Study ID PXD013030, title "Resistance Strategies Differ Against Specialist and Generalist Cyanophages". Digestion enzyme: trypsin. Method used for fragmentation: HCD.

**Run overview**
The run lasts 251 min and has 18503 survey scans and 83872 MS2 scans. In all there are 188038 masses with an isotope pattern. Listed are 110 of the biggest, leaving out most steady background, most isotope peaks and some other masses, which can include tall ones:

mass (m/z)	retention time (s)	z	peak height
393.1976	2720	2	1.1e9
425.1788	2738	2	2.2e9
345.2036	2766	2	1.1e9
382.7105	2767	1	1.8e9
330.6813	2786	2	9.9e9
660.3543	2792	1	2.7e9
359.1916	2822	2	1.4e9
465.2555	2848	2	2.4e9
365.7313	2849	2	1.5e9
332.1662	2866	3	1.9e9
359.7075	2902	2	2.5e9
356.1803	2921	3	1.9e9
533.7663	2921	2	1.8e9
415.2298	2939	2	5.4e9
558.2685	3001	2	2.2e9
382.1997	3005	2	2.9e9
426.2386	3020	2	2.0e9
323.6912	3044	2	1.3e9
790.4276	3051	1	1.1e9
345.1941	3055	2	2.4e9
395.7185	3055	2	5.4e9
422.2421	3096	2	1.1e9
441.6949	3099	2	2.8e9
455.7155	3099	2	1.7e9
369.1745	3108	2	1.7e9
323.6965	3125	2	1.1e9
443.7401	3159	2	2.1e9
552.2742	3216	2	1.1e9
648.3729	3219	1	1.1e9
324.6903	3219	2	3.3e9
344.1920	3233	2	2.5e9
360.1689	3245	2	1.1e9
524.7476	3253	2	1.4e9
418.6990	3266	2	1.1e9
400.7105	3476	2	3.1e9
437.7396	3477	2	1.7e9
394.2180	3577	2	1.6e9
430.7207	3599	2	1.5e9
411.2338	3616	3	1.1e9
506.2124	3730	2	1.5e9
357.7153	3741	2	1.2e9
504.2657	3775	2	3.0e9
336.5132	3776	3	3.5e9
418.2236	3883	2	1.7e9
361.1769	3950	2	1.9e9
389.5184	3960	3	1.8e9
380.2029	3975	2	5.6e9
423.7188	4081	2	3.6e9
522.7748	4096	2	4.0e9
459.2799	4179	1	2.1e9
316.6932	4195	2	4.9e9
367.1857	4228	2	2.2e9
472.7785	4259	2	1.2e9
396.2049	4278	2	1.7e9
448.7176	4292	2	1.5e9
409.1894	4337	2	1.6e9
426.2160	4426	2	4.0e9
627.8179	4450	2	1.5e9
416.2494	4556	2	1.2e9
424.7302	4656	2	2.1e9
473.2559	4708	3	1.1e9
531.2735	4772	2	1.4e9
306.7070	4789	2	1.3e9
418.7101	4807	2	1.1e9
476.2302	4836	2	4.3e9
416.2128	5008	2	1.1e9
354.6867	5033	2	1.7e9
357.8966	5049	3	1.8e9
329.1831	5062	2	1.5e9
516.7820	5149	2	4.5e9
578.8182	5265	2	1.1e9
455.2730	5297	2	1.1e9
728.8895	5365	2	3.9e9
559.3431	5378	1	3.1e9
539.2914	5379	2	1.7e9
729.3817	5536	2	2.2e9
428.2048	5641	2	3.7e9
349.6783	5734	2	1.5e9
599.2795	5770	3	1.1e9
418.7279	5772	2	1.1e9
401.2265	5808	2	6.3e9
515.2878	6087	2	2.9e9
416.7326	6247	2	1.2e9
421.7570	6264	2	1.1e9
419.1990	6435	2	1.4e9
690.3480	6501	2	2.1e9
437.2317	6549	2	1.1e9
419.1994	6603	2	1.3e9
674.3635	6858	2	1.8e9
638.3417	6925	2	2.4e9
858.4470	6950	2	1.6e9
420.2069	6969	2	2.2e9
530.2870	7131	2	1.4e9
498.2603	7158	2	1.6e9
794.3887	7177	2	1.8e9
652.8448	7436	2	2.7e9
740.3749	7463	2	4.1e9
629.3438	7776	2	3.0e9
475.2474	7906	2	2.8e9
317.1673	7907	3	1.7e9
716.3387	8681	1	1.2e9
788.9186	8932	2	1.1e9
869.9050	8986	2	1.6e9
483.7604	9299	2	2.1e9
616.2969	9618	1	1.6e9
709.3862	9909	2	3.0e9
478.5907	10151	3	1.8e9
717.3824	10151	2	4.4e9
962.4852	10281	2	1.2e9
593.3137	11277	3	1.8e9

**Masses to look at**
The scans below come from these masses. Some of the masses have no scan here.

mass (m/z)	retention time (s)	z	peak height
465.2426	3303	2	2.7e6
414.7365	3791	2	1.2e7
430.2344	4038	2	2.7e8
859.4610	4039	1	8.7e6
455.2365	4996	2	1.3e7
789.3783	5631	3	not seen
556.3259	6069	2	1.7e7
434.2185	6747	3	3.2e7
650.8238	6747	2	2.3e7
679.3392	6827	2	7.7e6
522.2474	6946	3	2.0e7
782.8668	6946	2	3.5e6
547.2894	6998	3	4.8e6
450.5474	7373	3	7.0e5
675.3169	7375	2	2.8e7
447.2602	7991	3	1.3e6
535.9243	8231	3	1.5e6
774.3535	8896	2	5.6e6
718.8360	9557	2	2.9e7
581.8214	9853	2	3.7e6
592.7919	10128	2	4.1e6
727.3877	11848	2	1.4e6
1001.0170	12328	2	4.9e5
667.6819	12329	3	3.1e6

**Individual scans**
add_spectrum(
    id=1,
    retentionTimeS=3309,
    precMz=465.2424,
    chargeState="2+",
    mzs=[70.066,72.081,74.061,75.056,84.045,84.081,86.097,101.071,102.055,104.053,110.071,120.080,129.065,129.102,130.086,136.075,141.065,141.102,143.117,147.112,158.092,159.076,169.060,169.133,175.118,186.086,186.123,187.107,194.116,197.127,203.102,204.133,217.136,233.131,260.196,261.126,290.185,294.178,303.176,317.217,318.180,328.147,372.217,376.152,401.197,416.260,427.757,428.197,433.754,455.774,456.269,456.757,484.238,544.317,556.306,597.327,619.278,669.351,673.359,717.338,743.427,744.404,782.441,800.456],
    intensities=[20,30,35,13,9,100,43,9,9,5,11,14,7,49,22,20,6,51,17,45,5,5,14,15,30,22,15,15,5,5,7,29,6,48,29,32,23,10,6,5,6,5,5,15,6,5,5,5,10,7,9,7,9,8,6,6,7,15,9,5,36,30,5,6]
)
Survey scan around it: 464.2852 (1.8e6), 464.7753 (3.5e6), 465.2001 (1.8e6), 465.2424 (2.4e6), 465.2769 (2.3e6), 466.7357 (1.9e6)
Interpreted peaks: y1 +R 175.118; y2 +Q 303.176; y3 +L 416.260; y4 +Q 544.317; y5 +E 673.359; b2 +GQ 186.086; b2-NH3 169.060; a2 158.092; Imm-E-H2O 84.045; Imm-L/I 86.097; Imm-Q 101.071; Imm-E 102.055
Peptide matches:
1) GQAEQLQR (99%)

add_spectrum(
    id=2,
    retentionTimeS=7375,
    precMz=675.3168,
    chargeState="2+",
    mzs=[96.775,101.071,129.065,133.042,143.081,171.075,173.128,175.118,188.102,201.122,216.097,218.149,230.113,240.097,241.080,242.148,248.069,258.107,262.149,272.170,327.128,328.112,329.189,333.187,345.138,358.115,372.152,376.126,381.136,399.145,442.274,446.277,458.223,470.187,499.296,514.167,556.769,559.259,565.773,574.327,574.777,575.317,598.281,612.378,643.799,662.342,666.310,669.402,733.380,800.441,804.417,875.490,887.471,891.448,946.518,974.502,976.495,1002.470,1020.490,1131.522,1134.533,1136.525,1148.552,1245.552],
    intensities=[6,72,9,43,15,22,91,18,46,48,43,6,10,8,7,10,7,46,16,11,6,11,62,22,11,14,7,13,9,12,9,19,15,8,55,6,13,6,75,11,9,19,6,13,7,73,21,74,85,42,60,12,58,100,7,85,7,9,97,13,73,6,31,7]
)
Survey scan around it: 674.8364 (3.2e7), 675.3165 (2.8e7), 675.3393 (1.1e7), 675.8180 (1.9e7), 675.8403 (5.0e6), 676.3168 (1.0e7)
Interpreted peaks: y1 +R 175.118; y2 +P 272.170; y3 +G 329.189; y4 +I 442.274; y5 +G 499.296; y6 +L 612.378; y7 +G 669.402; y8 +M 800.441; y9 +S 887.471; y10 +S 974.502; y11 +C[Carbamidomethyl] 1134.533; b2 +NT 216.097; b3 +C[Carbamidomethyl] 376.126; y11-NH3^2+ 559.259; b3-H2O 358.115; a2 188.102; prec-H2O^2+ 666.310; Imm-C(cam) 133.042
Peptide matches:
1) NTC[Carbamidomethyl]SSMGLGIGPR (99%)
Further peaks fit a co-eluting peptide: SLQESAASELASR (2+, m/z 674.84): b2 201.122; y2 262.149; y3 333.187; b4 458.223; y6 662.342; y7 733.380; y8 804.417; y9 891.448; y10 1020.490; y11 1148.552

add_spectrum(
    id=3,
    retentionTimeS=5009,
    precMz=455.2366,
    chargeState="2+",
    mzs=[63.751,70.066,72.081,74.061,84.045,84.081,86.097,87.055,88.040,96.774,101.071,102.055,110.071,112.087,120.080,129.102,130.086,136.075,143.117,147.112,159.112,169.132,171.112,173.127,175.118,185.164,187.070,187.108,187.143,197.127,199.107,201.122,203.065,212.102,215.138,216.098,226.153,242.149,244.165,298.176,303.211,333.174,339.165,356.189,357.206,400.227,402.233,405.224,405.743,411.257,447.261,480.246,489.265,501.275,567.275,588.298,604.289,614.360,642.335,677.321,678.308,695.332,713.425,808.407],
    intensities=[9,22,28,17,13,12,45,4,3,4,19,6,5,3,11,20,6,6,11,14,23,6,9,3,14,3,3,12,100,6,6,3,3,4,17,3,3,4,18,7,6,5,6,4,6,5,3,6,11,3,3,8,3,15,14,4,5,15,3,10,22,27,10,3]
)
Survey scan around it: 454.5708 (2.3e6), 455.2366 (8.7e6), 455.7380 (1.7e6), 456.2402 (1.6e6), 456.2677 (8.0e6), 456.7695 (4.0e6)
Interpreted peaks: y1 +K 147.112; y3 +GE 333.174; y4 +F 480.246; y5 +S 567.275; y6 +Q 695.332; b2 +TL 215.138; y1-H2O 129.102; y1-NH3 130.086; y6-H2O 677.321; y6-NH3 678.308; y6-H2O^2+ 339.165; b2-H2O 197.127; a1 74.061; a2 187.143; internal GE 187.070; internal QS 216.098; internal LQ 242.149; Imm-E-H2O 84.045; Imm-K-NH3 84.081; Imm-L/I 86.097; Imm-Q 101.071; Imm-E 102.055; Imm-F 120.080
Peptide matches:
1) TLQSFGEK (99%)

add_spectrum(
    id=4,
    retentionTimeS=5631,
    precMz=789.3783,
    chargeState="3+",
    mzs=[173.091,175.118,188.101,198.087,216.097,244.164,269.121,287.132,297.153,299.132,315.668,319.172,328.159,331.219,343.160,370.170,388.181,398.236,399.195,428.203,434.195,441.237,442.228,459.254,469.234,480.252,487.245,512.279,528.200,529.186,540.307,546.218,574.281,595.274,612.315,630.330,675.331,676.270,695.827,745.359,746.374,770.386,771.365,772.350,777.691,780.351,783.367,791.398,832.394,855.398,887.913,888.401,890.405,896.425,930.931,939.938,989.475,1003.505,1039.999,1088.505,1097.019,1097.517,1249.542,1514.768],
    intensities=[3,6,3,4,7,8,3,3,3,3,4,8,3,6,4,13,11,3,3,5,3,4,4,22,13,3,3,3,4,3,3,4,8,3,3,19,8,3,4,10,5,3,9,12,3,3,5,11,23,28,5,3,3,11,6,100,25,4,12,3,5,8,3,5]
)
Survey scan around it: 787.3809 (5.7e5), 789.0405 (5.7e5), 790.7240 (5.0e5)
Interpreted peaks: y1 +R 175.118; y2 +R 331.219; y5 +PSD 630.330; y5^2+ 315.668; y6 +D 745.359; y13^2+ 695.827; y16^2+ +SSV 832.394; y17^2+ +Q 896.425; y18^2+ +S 939.938; y19^2+ +V 989.475; y20^2+ +T 1039.999; y21^2+ +N 1097.019; b2 +AT 173.091; b3 +N 287.132; b4 +T 388.181; b5 +V 487.245; b6 +S 574.281; y5-H2O 612.315; y17-NH3^2+ 887.913; y18-H2O^2+ 930.931; y21-NH3^2+ 1088.505; b3-H2O 269.121; b4-H2O 370.170; b5-H2O 469.234; b8-H2O 771.365; b8-NH3 772.350; a5 459.254; prec-NH3^3+ 783.367; internal TN-CO 188.101; internal TN-H2O 198.087; internal TN 216.097; y21^2+ isotope 1097.517
Peptide matches:
1) ATNTVSQSSVSTTAVADDPSDRR with an M+1 precursor (99%)

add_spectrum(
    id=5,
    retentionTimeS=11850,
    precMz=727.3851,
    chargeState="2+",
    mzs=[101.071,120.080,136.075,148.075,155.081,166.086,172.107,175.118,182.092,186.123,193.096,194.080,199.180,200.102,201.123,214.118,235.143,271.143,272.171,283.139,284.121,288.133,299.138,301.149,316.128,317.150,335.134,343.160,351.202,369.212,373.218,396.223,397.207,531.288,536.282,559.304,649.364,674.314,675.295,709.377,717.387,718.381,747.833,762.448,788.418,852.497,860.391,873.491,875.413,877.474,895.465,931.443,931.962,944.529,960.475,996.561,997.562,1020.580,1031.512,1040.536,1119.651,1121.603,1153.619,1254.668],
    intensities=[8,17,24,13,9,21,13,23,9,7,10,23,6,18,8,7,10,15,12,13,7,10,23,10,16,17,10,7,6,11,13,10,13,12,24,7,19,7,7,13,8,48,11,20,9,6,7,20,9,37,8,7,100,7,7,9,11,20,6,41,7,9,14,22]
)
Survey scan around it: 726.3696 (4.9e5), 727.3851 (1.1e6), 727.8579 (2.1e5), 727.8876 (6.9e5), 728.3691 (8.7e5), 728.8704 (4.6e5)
Interpreted peaks: y1 +R 175.118; y2 +P 272.171; y3 +T 373.218; y4 +Y 536.282; y5 +I 649.364; y6 +L 762.448; y7 +D 877.474; y8 +Y 1040.536; y9 +L 1153.619; y10 +T 1254.668; b2 +QA 200.102; b3 +T 301.149; b2-H2O 182.092; b3-H2O 283.139; b3-NH3 284.121; b4-H2O 396.223; b4-NH3 397.207; b6-H2O 674.314; b6-NH3 675.295; a1 101.071; a2 172.107; prec-H2O^2+ 718.381; Imm-Y 136.075
Peptide matches:
1) QATLYDLIYTPR (99%)

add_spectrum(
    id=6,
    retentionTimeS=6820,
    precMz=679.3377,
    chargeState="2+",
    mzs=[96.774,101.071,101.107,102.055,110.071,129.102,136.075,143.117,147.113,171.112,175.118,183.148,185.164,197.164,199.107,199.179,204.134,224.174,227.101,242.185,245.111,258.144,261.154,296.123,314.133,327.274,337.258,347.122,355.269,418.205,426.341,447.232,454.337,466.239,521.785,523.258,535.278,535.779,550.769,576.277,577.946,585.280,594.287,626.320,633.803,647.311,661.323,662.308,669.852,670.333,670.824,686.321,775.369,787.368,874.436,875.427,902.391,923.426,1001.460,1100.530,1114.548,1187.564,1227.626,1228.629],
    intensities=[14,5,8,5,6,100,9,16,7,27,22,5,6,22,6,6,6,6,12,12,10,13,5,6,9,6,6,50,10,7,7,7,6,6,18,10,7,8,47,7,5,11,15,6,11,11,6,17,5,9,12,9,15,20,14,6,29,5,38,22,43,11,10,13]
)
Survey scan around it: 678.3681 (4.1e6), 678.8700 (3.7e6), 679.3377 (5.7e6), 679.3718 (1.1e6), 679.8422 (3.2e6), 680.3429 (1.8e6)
Interpreted peaks: no ion series assigned
Peptide matches: no confident match

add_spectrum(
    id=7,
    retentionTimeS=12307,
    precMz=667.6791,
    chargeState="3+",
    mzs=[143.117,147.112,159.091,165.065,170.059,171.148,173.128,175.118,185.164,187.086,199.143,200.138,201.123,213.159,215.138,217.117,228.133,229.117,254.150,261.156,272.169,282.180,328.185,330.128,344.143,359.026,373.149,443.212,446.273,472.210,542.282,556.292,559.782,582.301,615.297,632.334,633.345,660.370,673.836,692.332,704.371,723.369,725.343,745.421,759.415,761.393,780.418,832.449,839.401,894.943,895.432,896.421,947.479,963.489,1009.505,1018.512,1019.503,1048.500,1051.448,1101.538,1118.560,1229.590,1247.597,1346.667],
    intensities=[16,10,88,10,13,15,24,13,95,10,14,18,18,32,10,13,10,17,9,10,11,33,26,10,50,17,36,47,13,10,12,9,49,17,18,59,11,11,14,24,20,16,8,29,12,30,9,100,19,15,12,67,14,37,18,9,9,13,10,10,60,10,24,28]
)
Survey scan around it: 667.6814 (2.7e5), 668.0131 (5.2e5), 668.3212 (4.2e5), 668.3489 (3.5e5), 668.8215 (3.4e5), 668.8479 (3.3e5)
Interpreted peaks: y1 +K 147.112; y2 +N 261.156; y6 759.415; y9 +PFD 1118.560; y9^2+ 559.782; y10 +E 1247.597; y11 +V 1346.667; y11^2+ 673.836; y12^2+ +V 723.369; y15^2+ +DDL 894.943; b2 +LV 213.159; b3 +D 328.185; b4 +D 443.212; b5 +L 556.292; y9-NH3 1101.538; y10-H2O 1229.590; y10-H2O^2+ 615.297; a2 185.164; internal VDD 330.128; internal DDL 344.143
Peptide matches:
1) LVDDLVVEPFDHTFLNK (99%)

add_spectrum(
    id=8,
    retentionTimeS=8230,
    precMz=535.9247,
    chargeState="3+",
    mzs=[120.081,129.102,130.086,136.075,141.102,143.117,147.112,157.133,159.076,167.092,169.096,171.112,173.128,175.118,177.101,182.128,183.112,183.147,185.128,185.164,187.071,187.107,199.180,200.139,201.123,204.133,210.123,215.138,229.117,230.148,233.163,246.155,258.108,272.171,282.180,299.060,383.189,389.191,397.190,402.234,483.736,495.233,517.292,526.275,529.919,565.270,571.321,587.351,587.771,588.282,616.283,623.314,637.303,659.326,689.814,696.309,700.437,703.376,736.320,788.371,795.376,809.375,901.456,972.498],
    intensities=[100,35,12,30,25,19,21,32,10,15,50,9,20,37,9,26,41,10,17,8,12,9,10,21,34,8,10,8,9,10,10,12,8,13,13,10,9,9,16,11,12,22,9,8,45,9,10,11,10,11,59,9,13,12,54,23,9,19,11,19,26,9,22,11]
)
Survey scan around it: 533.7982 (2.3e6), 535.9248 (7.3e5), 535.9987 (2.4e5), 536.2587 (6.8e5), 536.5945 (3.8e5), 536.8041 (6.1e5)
Interpreted peaks: y1 +R 175.118; y4 +NFE 565.270; y5 +M 696.309; y6 +V 795.376; y7^2+ +H[Carbamidomethyl] 495.233; y9^2+ +NA 587.771; y10^2+ +G 616.283; y11^2+ +F 689.814; y6-H2O^2+ 389.191; b2-H2O 210.123; b7-H2O^2+ 397.190; a2 200.139; prec-H2O^3+ 529.919; Imm-F 120.081
Peptide matches:
1) QVFGNAH[Carbamidomethyl]VMNFER (90%)

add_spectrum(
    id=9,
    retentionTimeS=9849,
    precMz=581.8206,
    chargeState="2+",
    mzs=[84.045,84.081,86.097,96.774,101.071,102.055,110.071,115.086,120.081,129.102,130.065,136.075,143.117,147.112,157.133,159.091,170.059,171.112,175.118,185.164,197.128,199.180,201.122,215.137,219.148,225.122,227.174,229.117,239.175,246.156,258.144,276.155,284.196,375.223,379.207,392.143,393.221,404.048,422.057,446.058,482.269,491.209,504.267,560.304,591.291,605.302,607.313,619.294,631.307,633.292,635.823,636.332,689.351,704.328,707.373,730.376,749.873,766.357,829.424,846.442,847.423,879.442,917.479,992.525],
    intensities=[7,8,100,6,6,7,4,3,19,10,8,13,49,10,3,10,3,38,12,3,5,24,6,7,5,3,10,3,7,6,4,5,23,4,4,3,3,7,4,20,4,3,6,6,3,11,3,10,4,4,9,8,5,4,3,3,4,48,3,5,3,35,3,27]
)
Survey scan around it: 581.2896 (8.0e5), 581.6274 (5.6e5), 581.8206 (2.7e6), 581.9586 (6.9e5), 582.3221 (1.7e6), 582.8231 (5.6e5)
Interpreted peaks: y1 +K 147.112; y2 +E 276.155; y3 +V 375.223; y4 +E 504.267; y5 +D 619.294; y6 +F 766.357; y7 +L 879.442; y8 +I 992.525; b2 +AV 171.112; b3 +I 284.196; y1-H2O 129.102; y2-H2O 258.144; a2 143.117; internal IL-CO 199.180; internal EV-CO 201.122; internal IL 227.174; internal EV 229.117; internal FDE 392.143; internal FDEV 491.209; Imm-E-H2O 84.045; Imm-K-NH3 84.081; Imm-L/I 86.097; Imm-E 102.055; Imm-F 120.081
Peptide matches:
1) AVILFDEVEK (99%)

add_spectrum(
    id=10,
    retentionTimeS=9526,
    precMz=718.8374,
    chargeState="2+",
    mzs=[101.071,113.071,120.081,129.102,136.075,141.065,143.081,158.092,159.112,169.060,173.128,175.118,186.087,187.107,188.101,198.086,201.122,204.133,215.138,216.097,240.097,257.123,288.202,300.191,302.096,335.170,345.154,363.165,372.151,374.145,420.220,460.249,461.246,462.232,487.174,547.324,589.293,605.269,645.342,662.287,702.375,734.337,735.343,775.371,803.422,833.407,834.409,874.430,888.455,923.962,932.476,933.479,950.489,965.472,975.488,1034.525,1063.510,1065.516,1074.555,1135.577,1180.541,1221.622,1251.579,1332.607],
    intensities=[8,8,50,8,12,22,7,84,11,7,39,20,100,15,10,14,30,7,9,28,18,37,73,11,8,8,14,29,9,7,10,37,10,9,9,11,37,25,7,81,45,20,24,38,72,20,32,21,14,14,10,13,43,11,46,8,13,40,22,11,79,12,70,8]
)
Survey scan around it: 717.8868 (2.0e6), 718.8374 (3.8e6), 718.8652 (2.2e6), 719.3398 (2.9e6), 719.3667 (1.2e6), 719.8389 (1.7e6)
Interpreted peaks: y1 +R 175.118; y2 +L 288.202; y4 +GD 460.249; y5 +E 589.293; y6 +L 702.375; y7 +T 803.422; y8 +F 950.489; y9 +D 1065.516; y10 +D 1180.541; y11 +A 1251.579; b2 +NA 186.087; b3 +A 257.123; b4 +D 372.151; b5 +D 487.174; y8-H2O 932.476; b2-NH3 169.060; b3-NH3 240.097; a2 158.092; internal AA 143.081; internal TL 215.138; internal ADD 302.096; Imm-F 120.081
Peptide matches:
1) NAADDFTLEGDLR (99%)
Further peaks fit a co-eluting peptide: SVITTVVGAADSASR (2+, m/z 717.38): b2 187.107; b3 300.191; y4 420.220; y8 734.337; y9 833.407

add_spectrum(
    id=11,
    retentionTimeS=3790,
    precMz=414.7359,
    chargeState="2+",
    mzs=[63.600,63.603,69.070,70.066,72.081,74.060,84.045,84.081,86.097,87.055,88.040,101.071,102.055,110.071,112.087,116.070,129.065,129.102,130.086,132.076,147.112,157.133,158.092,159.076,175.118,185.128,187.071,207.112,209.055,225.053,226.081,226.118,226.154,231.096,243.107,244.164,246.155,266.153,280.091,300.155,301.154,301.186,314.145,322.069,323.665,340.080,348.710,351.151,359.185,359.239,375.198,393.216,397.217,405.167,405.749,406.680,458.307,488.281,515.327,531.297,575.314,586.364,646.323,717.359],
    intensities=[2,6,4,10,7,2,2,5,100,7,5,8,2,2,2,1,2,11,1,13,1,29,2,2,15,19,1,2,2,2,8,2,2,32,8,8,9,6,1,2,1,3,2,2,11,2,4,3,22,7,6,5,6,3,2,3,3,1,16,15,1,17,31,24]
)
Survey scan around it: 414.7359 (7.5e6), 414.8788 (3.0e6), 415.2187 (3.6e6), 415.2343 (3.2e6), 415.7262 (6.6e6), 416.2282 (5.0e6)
Interpreted peaks: y1 +R 175.118; y2 +A 246.155; y3 +L 359.239; y4 +V 458.307; y5 +G 515.327; y6 +A 586.364; b2 +NQ 243.107; b3 +A 314.145; y1-NH3 158.092; b2-NH3 226.081; a1 87.055; Imm-V 72.081; Imm-Q-NH3 84.045; Imm-L/I 86.097; Imm-Q 101.071; Imm-R-NH3 112.087
Peptide matches:
1) NQAGVLAR (99%)

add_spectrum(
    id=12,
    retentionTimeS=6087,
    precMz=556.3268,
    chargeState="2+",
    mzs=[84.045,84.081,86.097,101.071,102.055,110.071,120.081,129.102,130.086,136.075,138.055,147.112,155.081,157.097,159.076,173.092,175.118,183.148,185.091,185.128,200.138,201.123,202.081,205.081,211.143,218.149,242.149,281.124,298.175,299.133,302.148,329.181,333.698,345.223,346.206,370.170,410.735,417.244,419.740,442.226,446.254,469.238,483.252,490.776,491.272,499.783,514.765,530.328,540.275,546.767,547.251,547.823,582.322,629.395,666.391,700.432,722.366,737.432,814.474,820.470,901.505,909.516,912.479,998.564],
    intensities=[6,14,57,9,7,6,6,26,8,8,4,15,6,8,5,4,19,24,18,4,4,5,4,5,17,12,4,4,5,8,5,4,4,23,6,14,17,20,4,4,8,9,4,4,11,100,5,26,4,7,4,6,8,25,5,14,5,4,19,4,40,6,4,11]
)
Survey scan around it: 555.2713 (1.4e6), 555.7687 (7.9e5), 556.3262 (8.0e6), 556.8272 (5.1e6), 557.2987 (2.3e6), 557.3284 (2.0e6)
Interpreted peaks: y1 +K 147.112; y2 +A 218.149; y3 +Q 346.206; y4 +A 417.244; y5 +I 530.328; y6 +V 629.395; y7 +A 700.432; y8 +N 814.474; y9 +S 901.505; y10 +P 998.564; y10^2+ 499.783; b2 +LP 211.143; b3 +S 298.175; b5 +NA 483.252; b6 +V 582.322; y1-H2O 129.102; y1-NH3 130.086; y2-H2O 200.138; y2-NH3 201.123; y3-NH3 329.181; y10-H2O^2+ 490.776; y10-NH3^2+ 491.272; a2 183.148; internal PS-CO 157.097; internal PS 185.091; internal IA 185.128; internal SN 202.081; internal PSN-H2O 281.124; internal PSN 299.133; internal PSNA 370.170; internal PSNAV 469.238; Imm-Q-NH3 84.045; Imm-K-NH3 84.081; Imm-L/I 86.097; Imm-Q 101.071
Peptide matches:
1) LPSNAVIAQAK (99%)

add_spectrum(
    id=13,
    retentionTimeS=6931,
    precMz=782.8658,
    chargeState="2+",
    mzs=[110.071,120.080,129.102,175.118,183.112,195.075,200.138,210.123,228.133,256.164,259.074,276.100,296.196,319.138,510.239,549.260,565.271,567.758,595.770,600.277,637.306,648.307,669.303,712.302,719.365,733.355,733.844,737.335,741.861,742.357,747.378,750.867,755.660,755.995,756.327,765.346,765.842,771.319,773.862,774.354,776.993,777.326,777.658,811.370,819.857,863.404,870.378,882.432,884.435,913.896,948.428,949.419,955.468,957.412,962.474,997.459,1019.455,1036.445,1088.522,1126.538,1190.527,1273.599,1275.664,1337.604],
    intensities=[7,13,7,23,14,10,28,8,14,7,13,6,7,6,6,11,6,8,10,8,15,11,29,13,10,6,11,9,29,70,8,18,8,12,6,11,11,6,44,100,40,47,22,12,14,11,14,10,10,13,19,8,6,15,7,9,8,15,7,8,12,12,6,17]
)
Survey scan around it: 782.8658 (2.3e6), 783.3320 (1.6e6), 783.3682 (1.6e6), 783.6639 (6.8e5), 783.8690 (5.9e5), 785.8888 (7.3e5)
Against scan 8, the neutral mass is about 41.04 Da lighter. The peaks in common include that scan's y1 and y4. Moved by the same mass, divided by the ion's charge: scan 8's y10^2+ to 595.770, y11^2+ to 669.303.
Interpreted peaks: y1 +R 175.118; y4 +NFE 565.271; y5 +M[Oxidation] 712.302; y6 +V 811.370; y7 +H 948.428; y8 +A 1019.455; y8^2+ 510.239; y10 +GN 1190.527; y10^2+ 595.770; y11 +F 1337.604; y11^2+ 669.303; b2 +QV 228.133; y5-CH4SO 648.307; y6-CH4SO 747.378; y7-CH4SO 884.435; y8-CH4SO 955.468; y10-CH4SO 1126.538; y11-CH4SO 1273.599; y11-CH4SO^2+ 637.306; b2-H2O 210.123; b6-NH3 600.277; b7-NH3 737.335; a2 200.138; prec-CH4SO^2+ 750.867; prec-H2O^2+ 773.862; prec-NH3^2+ 774.354; internal FGN 319.138; Imm-H 110.071; Imm-F 120.080
Peptide matches:
1) QVFGNAHVM[Oxidation]NFER (99%)

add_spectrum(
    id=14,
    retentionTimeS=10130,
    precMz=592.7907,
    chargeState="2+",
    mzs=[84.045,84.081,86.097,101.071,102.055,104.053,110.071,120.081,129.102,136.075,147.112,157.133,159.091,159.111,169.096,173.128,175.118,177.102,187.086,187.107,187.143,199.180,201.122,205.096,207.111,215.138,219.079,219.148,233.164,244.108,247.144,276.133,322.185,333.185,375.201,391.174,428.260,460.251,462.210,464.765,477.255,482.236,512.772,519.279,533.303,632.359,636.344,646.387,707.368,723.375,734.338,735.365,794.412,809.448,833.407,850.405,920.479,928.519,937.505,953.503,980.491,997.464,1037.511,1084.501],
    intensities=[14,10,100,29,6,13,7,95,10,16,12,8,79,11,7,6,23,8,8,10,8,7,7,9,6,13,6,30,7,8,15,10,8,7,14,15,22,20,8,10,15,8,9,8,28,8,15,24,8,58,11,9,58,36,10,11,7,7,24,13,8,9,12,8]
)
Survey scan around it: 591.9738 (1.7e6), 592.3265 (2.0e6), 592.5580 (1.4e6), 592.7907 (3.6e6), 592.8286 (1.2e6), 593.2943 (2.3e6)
Interpreted peaks: y1 +R 175.118; y2 +F 322.185; y5 +SQV 636.344; y6 +S 723.375; y7 +A 794.412; y8 +W 980.491; y9 +G 1037.511; b2 +FG 205.096; b3 +W 391.174; b4 +A 462.210; y8-NH3^2+ 482.236; b2-H2O 187.086; a2 177.102; internal QVF 375.201; Imm-Q-NH3 84.045; Imm-Q 101.071; Imm-F 120.081; Imm-W 159.091
Peptide matches:
1) FGWASSQVFR (90%)

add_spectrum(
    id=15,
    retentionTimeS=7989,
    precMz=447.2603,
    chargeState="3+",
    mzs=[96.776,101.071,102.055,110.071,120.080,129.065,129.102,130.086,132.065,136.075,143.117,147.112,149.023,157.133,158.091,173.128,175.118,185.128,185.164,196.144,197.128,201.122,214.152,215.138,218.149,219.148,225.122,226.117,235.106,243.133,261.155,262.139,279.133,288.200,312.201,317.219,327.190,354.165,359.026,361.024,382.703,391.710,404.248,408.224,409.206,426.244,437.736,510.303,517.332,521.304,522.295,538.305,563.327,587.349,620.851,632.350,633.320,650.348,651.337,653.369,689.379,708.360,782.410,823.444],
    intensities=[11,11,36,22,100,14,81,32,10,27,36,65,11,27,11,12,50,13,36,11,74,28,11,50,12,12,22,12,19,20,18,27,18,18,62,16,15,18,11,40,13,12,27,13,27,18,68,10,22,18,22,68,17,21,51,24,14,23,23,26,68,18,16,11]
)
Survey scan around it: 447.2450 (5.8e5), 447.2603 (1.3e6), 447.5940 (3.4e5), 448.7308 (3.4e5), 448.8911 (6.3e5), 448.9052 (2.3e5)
Interpreted peaks: y1 +K 147.112; y3 +GL 317.219; y4 +S 404.248; y5 +L 517.332; y7 +GD 689.379; y13^2+ 620.851; b6 538.305; b9 +LGD 823.444; y1-NH3 130.086; a2 129.102; internal PAG 226.117
Peptide matches:
1) VGRPAGLGDLSGLK (99%)

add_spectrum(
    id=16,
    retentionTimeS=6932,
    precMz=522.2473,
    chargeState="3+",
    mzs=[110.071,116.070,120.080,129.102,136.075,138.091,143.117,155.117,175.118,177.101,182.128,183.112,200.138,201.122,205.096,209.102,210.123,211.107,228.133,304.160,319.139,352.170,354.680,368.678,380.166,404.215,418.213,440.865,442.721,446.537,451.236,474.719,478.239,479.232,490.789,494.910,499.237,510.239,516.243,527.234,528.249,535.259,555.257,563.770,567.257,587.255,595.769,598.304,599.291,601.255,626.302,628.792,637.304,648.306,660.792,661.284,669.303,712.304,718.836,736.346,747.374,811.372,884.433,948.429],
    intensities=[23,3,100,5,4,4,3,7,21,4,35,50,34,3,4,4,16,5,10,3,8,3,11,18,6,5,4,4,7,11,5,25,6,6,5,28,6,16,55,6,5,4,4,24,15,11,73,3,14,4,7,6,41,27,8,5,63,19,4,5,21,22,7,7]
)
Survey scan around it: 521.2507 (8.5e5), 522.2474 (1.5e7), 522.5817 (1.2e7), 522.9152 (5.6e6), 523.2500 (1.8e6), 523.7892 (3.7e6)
Same neutral mass as scan 13, in a different charge state and at about the same time. Shared peaks include that scan's b2, y1, y5, y6, y7, y8^2+, y10^2+ and y11^2+.
Interpreted peaks: y1 +R 175.118; y2 +E 304.160; y5 +M[Oxidation]NF 712.304; y6 +V 811.372; y7 +H 948.429; y7^2+ 474.719; y8^2+ +A 510.239; y9^2+ +N 567.257; y10^2+ +G 595.769; y11^2+ +F 669.303; y11^3+ 446.537; y12^2+ +V 718.836; b2 +QV 228.133; y5-CH4SO 648.306; y6-CH4SO 747.374; y7-CH4SO 884.433; y7-CH4SO^2+ 442.721; y8-CH4SO^2+ 478.239; y9-CH4SO^2+ 535.259; y10-CH4SO^2+ 563.770; y10-NH3^2+ 587.255; y11-CH4SO^2+ 637.304; y11-NH3^2+ 660.792; b2-H2O 210.123; b2-NH3 211.107; b5-H2O 528.249; b6-H2O 599.291; b7-H2O 736.346; b7-H2O^2+ 368.678; b8-H2O^2+ 418.213; a2 200.138; prec-H2O^3+ 516.243; internal FG-CO 177.101; internal FG 205.096; internal AH 209.102; internal FGN 319.139; internal GNAH 380.166; Imm-H 110.071; Imm-F 120.080
Peptide matches:
1) QVFGNAHVM[Oxidation]NFER (99%)

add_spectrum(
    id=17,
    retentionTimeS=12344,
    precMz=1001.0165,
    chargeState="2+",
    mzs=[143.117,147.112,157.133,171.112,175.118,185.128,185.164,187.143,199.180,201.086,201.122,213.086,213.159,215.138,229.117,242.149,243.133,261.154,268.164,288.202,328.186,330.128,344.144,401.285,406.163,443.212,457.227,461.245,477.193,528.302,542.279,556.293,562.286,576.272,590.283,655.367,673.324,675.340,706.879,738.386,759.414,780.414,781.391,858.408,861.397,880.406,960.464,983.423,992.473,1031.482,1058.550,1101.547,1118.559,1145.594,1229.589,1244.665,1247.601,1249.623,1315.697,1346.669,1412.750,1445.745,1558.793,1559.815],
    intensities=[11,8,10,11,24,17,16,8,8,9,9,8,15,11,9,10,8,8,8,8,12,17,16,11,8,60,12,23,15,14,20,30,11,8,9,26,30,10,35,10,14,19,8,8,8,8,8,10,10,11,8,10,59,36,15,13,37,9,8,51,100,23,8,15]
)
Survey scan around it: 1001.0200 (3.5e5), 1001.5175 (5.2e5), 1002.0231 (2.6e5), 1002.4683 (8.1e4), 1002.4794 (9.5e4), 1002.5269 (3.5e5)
Same neutral mass as scan 7, in a different charge state. Shared peaks include scan 7's b4, b5, y1, y2, y6, y9, y10 and y11.
Interpreted peaks: y1 +K 147.112; y2 +N 261.154; y6 759.414; y9 +PFD 1118.559; y10 +E 1247.601; y11 +V 1346.669; y12 +V 1445.745; b2 +LV 213.159; b3 +D 328.186; b4 +D 443.212; b5 +L 556.293; b6 +V 655.367; y9-NH3 1101.547; y10-H2O 1229.589; a2 185.164; a5 528.302; internal VDD 330.128; internal DDL 344.144
Peptide matches:
1) LVDDLVVEPFDHTFLNK (99%)

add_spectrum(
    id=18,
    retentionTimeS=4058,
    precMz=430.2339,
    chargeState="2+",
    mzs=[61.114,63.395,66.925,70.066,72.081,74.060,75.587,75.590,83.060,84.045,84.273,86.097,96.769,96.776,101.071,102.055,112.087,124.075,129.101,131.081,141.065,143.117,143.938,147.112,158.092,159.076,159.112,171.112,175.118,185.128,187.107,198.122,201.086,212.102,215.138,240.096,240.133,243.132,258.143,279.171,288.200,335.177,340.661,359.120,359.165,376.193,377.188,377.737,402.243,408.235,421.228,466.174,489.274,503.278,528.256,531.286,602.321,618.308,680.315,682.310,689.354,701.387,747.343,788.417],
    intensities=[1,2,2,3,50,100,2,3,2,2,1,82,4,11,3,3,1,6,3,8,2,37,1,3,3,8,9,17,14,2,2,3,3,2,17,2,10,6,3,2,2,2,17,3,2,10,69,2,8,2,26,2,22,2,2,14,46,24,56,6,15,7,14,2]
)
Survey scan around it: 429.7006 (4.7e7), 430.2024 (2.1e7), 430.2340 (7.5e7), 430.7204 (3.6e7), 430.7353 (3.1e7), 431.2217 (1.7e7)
Interpreted peaks: y1 +R 175.118; y3 +IN 402.243; y4 +E 531.286; y5 +A 602.321; y6 +V 701.387; y7 +S 788.417; b2 +AS 159.076; b3 +V 258.143; y1-NH3 158.092; b2-H2O 141.065; b3-H2O 240.133; a2 131.081; prec-H2O^2+ 421.228; Imm-V 72.081; Imm-E-H2O 84.045; Imm-L/I 86.097; Imm-E 102.055; Imm-R-NH3 112.087
Peptide matches:
1) ASVAEINR (99%)

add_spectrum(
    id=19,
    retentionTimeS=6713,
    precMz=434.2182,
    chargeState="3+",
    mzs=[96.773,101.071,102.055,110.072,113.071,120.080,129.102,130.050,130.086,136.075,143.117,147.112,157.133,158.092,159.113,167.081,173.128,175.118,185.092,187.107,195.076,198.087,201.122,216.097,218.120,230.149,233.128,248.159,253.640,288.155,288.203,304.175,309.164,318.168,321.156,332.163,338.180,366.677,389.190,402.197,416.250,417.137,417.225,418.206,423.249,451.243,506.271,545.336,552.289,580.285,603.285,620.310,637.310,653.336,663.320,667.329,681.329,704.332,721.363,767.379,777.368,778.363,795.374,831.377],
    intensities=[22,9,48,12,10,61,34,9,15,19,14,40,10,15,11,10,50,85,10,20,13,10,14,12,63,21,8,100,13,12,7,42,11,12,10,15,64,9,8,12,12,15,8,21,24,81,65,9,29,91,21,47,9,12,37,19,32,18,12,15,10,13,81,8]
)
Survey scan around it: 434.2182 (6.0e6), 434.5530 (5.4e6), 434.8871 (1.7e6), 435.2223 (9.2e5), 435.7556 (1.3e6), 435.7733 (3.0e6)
Interpreted peaks: y1 +R 175.118; y2 +Y 338.180; y3^2+ +P 218.120; y4 +A 506.271; y4^2+ 253.640; y5 +N 620.310; y6 +T 721.363; b2 +RF 304.175; b3 +F 451.243; b4 +E 580.285; b5 +T 681.329; b6 +N 795.374; y1-NH3 158.092; y2-NH3 321.156; y3-H2O 417.225; y3-NH3 418.206; y5-NH3 603.285; y6-NH3 704.332; b5-H2O 663.320; b5-H2O^2+ 332.163; b6-H2O 777.368; a3 423.249; a4 552.289; a5 653.336; a6 767.379; internal TN-H2O 198.087; internal TN 216.097; Imm-E 102.055; Imm-F 120.080; Imm-Y 136.075
Peptide matches:
1) RFFETNAPYR (99%)

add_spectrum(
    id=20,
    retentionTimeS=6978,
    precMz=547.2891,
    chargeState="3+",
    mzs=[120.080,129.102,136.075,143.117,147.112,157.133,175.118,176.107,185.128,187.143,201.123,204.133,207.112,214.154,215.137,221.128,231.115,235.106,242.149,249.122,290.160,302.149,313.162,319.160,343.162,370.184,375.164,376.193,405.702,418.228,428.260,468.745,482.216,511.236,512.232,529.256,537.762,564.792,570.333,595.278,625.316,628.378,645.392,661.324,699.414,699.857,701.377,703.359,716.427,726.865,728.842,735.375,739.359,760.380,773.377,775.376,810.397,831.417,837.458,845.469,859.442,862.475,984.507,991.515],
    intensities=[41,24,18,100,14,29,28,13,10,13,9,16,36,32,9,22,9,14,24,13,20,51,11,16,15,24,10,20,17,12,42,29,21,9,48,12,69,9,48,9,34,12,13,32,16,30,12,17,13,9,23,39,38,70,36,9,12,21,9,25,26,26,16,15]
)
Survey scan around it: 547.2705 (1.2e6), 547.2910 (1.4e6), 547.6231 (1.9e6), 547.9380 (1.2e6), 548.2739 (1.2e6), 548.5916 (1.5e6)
Interpreted peaks: y1 +R 175.118; y4 +PGV 428.260; y6 +TV 628.378; y7 +A 699.414; y8 +Y 862.475; y9 +E 991.515; y10^2+ +H 564.792; y13^2+ +GVN 699.857; y14^2+ +A 735.375; b2 +[Carbamidomethyl]-IA 242.149; y14-NH3^2+ 726.865; a1 143.117; a2 214.154; Imm-Y 136.075
Peptide matches:
1) [Carbamidomethyl]-IAGVNHEYATVPGVR (65%)

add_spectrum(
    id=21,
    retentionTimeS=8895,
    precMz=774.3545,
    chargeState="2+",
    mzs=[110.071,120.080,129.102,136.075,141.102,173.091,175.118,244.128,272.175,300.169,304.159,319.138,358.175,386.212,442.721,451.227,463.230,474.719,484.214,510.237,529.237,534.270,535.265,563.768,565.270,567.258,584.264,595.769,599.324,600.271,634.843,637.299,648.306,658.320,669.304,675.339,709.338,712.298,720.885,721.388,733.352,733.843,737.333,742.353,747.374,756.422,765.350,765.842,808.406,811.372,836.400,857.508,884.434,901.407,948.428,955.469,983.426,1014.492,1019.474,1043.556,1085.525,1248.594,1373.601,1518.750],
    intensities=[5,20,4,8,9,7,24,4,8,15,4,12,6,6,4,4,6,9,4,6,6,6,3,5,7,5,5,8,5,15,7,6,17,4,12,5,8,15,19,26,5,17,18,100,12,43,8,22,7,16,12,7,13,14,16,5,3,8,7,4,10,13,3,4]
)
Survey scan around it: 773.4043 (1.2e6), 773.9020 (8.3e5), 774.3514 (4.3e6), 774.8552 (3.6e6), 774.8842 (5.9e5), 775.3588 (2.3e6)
Relative to scan 13, this peptide measures about 17.02 Da lighter. Shared peaks include that scan's y4, y5, y6, y7, y8, y8^2+, y10^2+ and y11^2+.
Interpreted peaks: y1 +R 175.118; y2 +E 304.159; y3 +F 451.227; y4 +N 565.270; y5 +M[Oxidation] 712.298; y6 +V 811.372; y7 +H 948.428; y7^2+ 474.719; y8 +A 1019.474; y8^2+ 510.237; y9^2+ +N 567.258; y10^2+ +G 595.769; y11^2+ +F 669.304; b3 +[Gln->pyro-Glu]-QVF 358.175; b5 +GN 529.237; b6 +A 600.271; b7 +H 737.333; b8 +V 836.400; b9 +M[Oxidation] 983.426; y5-CH4SO 648.306; y6-CH4SO 747.374; y7-CH4SO 884.434; y7-CH4SO^2+ 442.721; y8-CH4SO 955.469; y10-CH4SO^2+ 563.768; y11-CH4SO^2+ 637.299; a7 709.338; a8 808.406; prec-CH4SO^2+ 742.353; prec-H2O^2+ 765.350; prec-NH3^2+ 765.842; internal FGN 319.138; Imm-H 110.071; Imm-F 120.080
Peptide matches:
1) [Gln->pyro-Glu]-QVFGNAHVM[Oxidation]NFER (99%)

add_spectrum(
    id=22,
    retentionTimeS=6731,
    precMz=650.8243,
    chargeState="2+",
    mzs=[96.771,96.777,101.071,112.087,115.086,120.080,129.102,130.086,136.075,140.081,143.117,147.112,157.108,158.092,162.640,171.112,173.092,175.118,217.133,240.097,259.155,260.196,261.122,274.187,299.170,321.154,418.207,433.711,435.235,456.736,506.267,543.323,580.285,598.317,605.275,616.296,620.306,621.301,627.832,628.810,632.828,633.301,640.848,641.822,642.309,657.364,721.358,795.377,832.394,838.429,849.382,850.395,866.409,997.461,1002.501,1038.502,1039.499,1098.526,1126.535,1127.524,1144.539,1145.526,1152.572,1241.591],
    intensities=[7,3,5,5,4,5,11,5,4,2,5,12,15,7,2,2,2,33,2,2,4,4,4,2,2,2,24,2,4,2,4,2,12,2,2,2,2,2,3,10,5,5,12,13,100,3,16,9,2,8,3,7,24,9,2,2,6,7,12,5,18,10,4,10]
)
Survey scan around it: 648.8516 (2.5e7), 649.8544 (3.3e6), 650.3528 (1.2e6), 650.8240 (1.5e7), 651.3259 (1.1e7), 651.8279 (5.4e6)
Same neutral mass as scan 19, in a different charge state and at about the same time. The peaks in common include scan 19's b4, b6, y1, y4, y5 and y6.
Interpreted peaks: y1 +R 175.118; y3 +PY 435.235; y4 +A 506.267; y5 +N 620.306; y6 +T 721.358; y7 +E 850.395; y8 +F 997.461; y9 +F 1144.539; b4 580.285; b6 +TN 795.377; b7 +A 866.409; b7^2+ 433.711; b9 +PY 1126.535; y1-H2O 157.108; y1-NH3 158.092; y2-NH3 321.154; y3-NH3 418.207; y7-H2O 832.394; y9-NH3 1127.524; b7-NH3 849.382; a9 1098.526; prec-H2O^2+ 641.822; prec-NH3^2+ 642.309; internal PY 261.122; Imm-R-NH3 112.087; Imm-F 120.080; Imm-Y 136.075
Peptide matches:
1) RFFETNAPYR (99%)

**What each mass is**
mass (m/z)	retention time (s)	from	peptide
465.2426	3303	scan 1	GQAEQLQR
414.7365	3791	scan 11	NQAGVLAR
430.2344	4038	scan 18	ASVAEINR
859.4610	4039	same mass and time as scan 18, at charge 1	ASVAEINR
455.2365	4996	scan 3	TLQSFGEK
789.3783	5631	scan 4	ATNTVSQSSVSTTAVADDPSDRR with an M+1 precursor
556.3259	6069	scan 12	LPSNAVIAQAK
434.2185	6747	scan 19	RFFETNAPYR
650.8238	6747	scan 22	RFFETNAPYR
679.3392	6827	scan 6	unassigned
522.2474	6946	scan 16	QVFGNAHVM[Oxidation]NFER
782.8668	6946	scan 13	QVFGNAHVM[Oxidation]NFER
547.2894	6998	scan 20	[Carbamidomethyl]-IAGVNHEYATVPGVR (uncertain)
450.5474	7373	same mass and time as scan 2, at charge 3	NTC[Carbamidomethyl]SSMGLGIGPR
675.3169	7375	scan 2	NTC[Carbamidomethyl]SSMGLGIGPR
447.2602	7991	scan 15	VGRPAGLGDLSGLK
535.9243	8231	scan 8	QVFGNAH[Carbamidomethyl]VMNFER
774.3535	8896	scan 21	[Gln->pyro-Glu]-QVFGNAHVM[Oxidation]NFER
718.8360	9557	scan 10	NAADDFTLEGDLR
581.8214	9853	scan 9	AVILFDEVEK
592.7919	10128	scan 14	FGWASSQVFR
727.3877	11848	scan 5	QATLYDLIYTPR
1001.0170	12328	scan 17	LVDDLVVEPFDHTFLNK
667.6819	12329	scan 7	LVDDLVVEPFDHTFLNK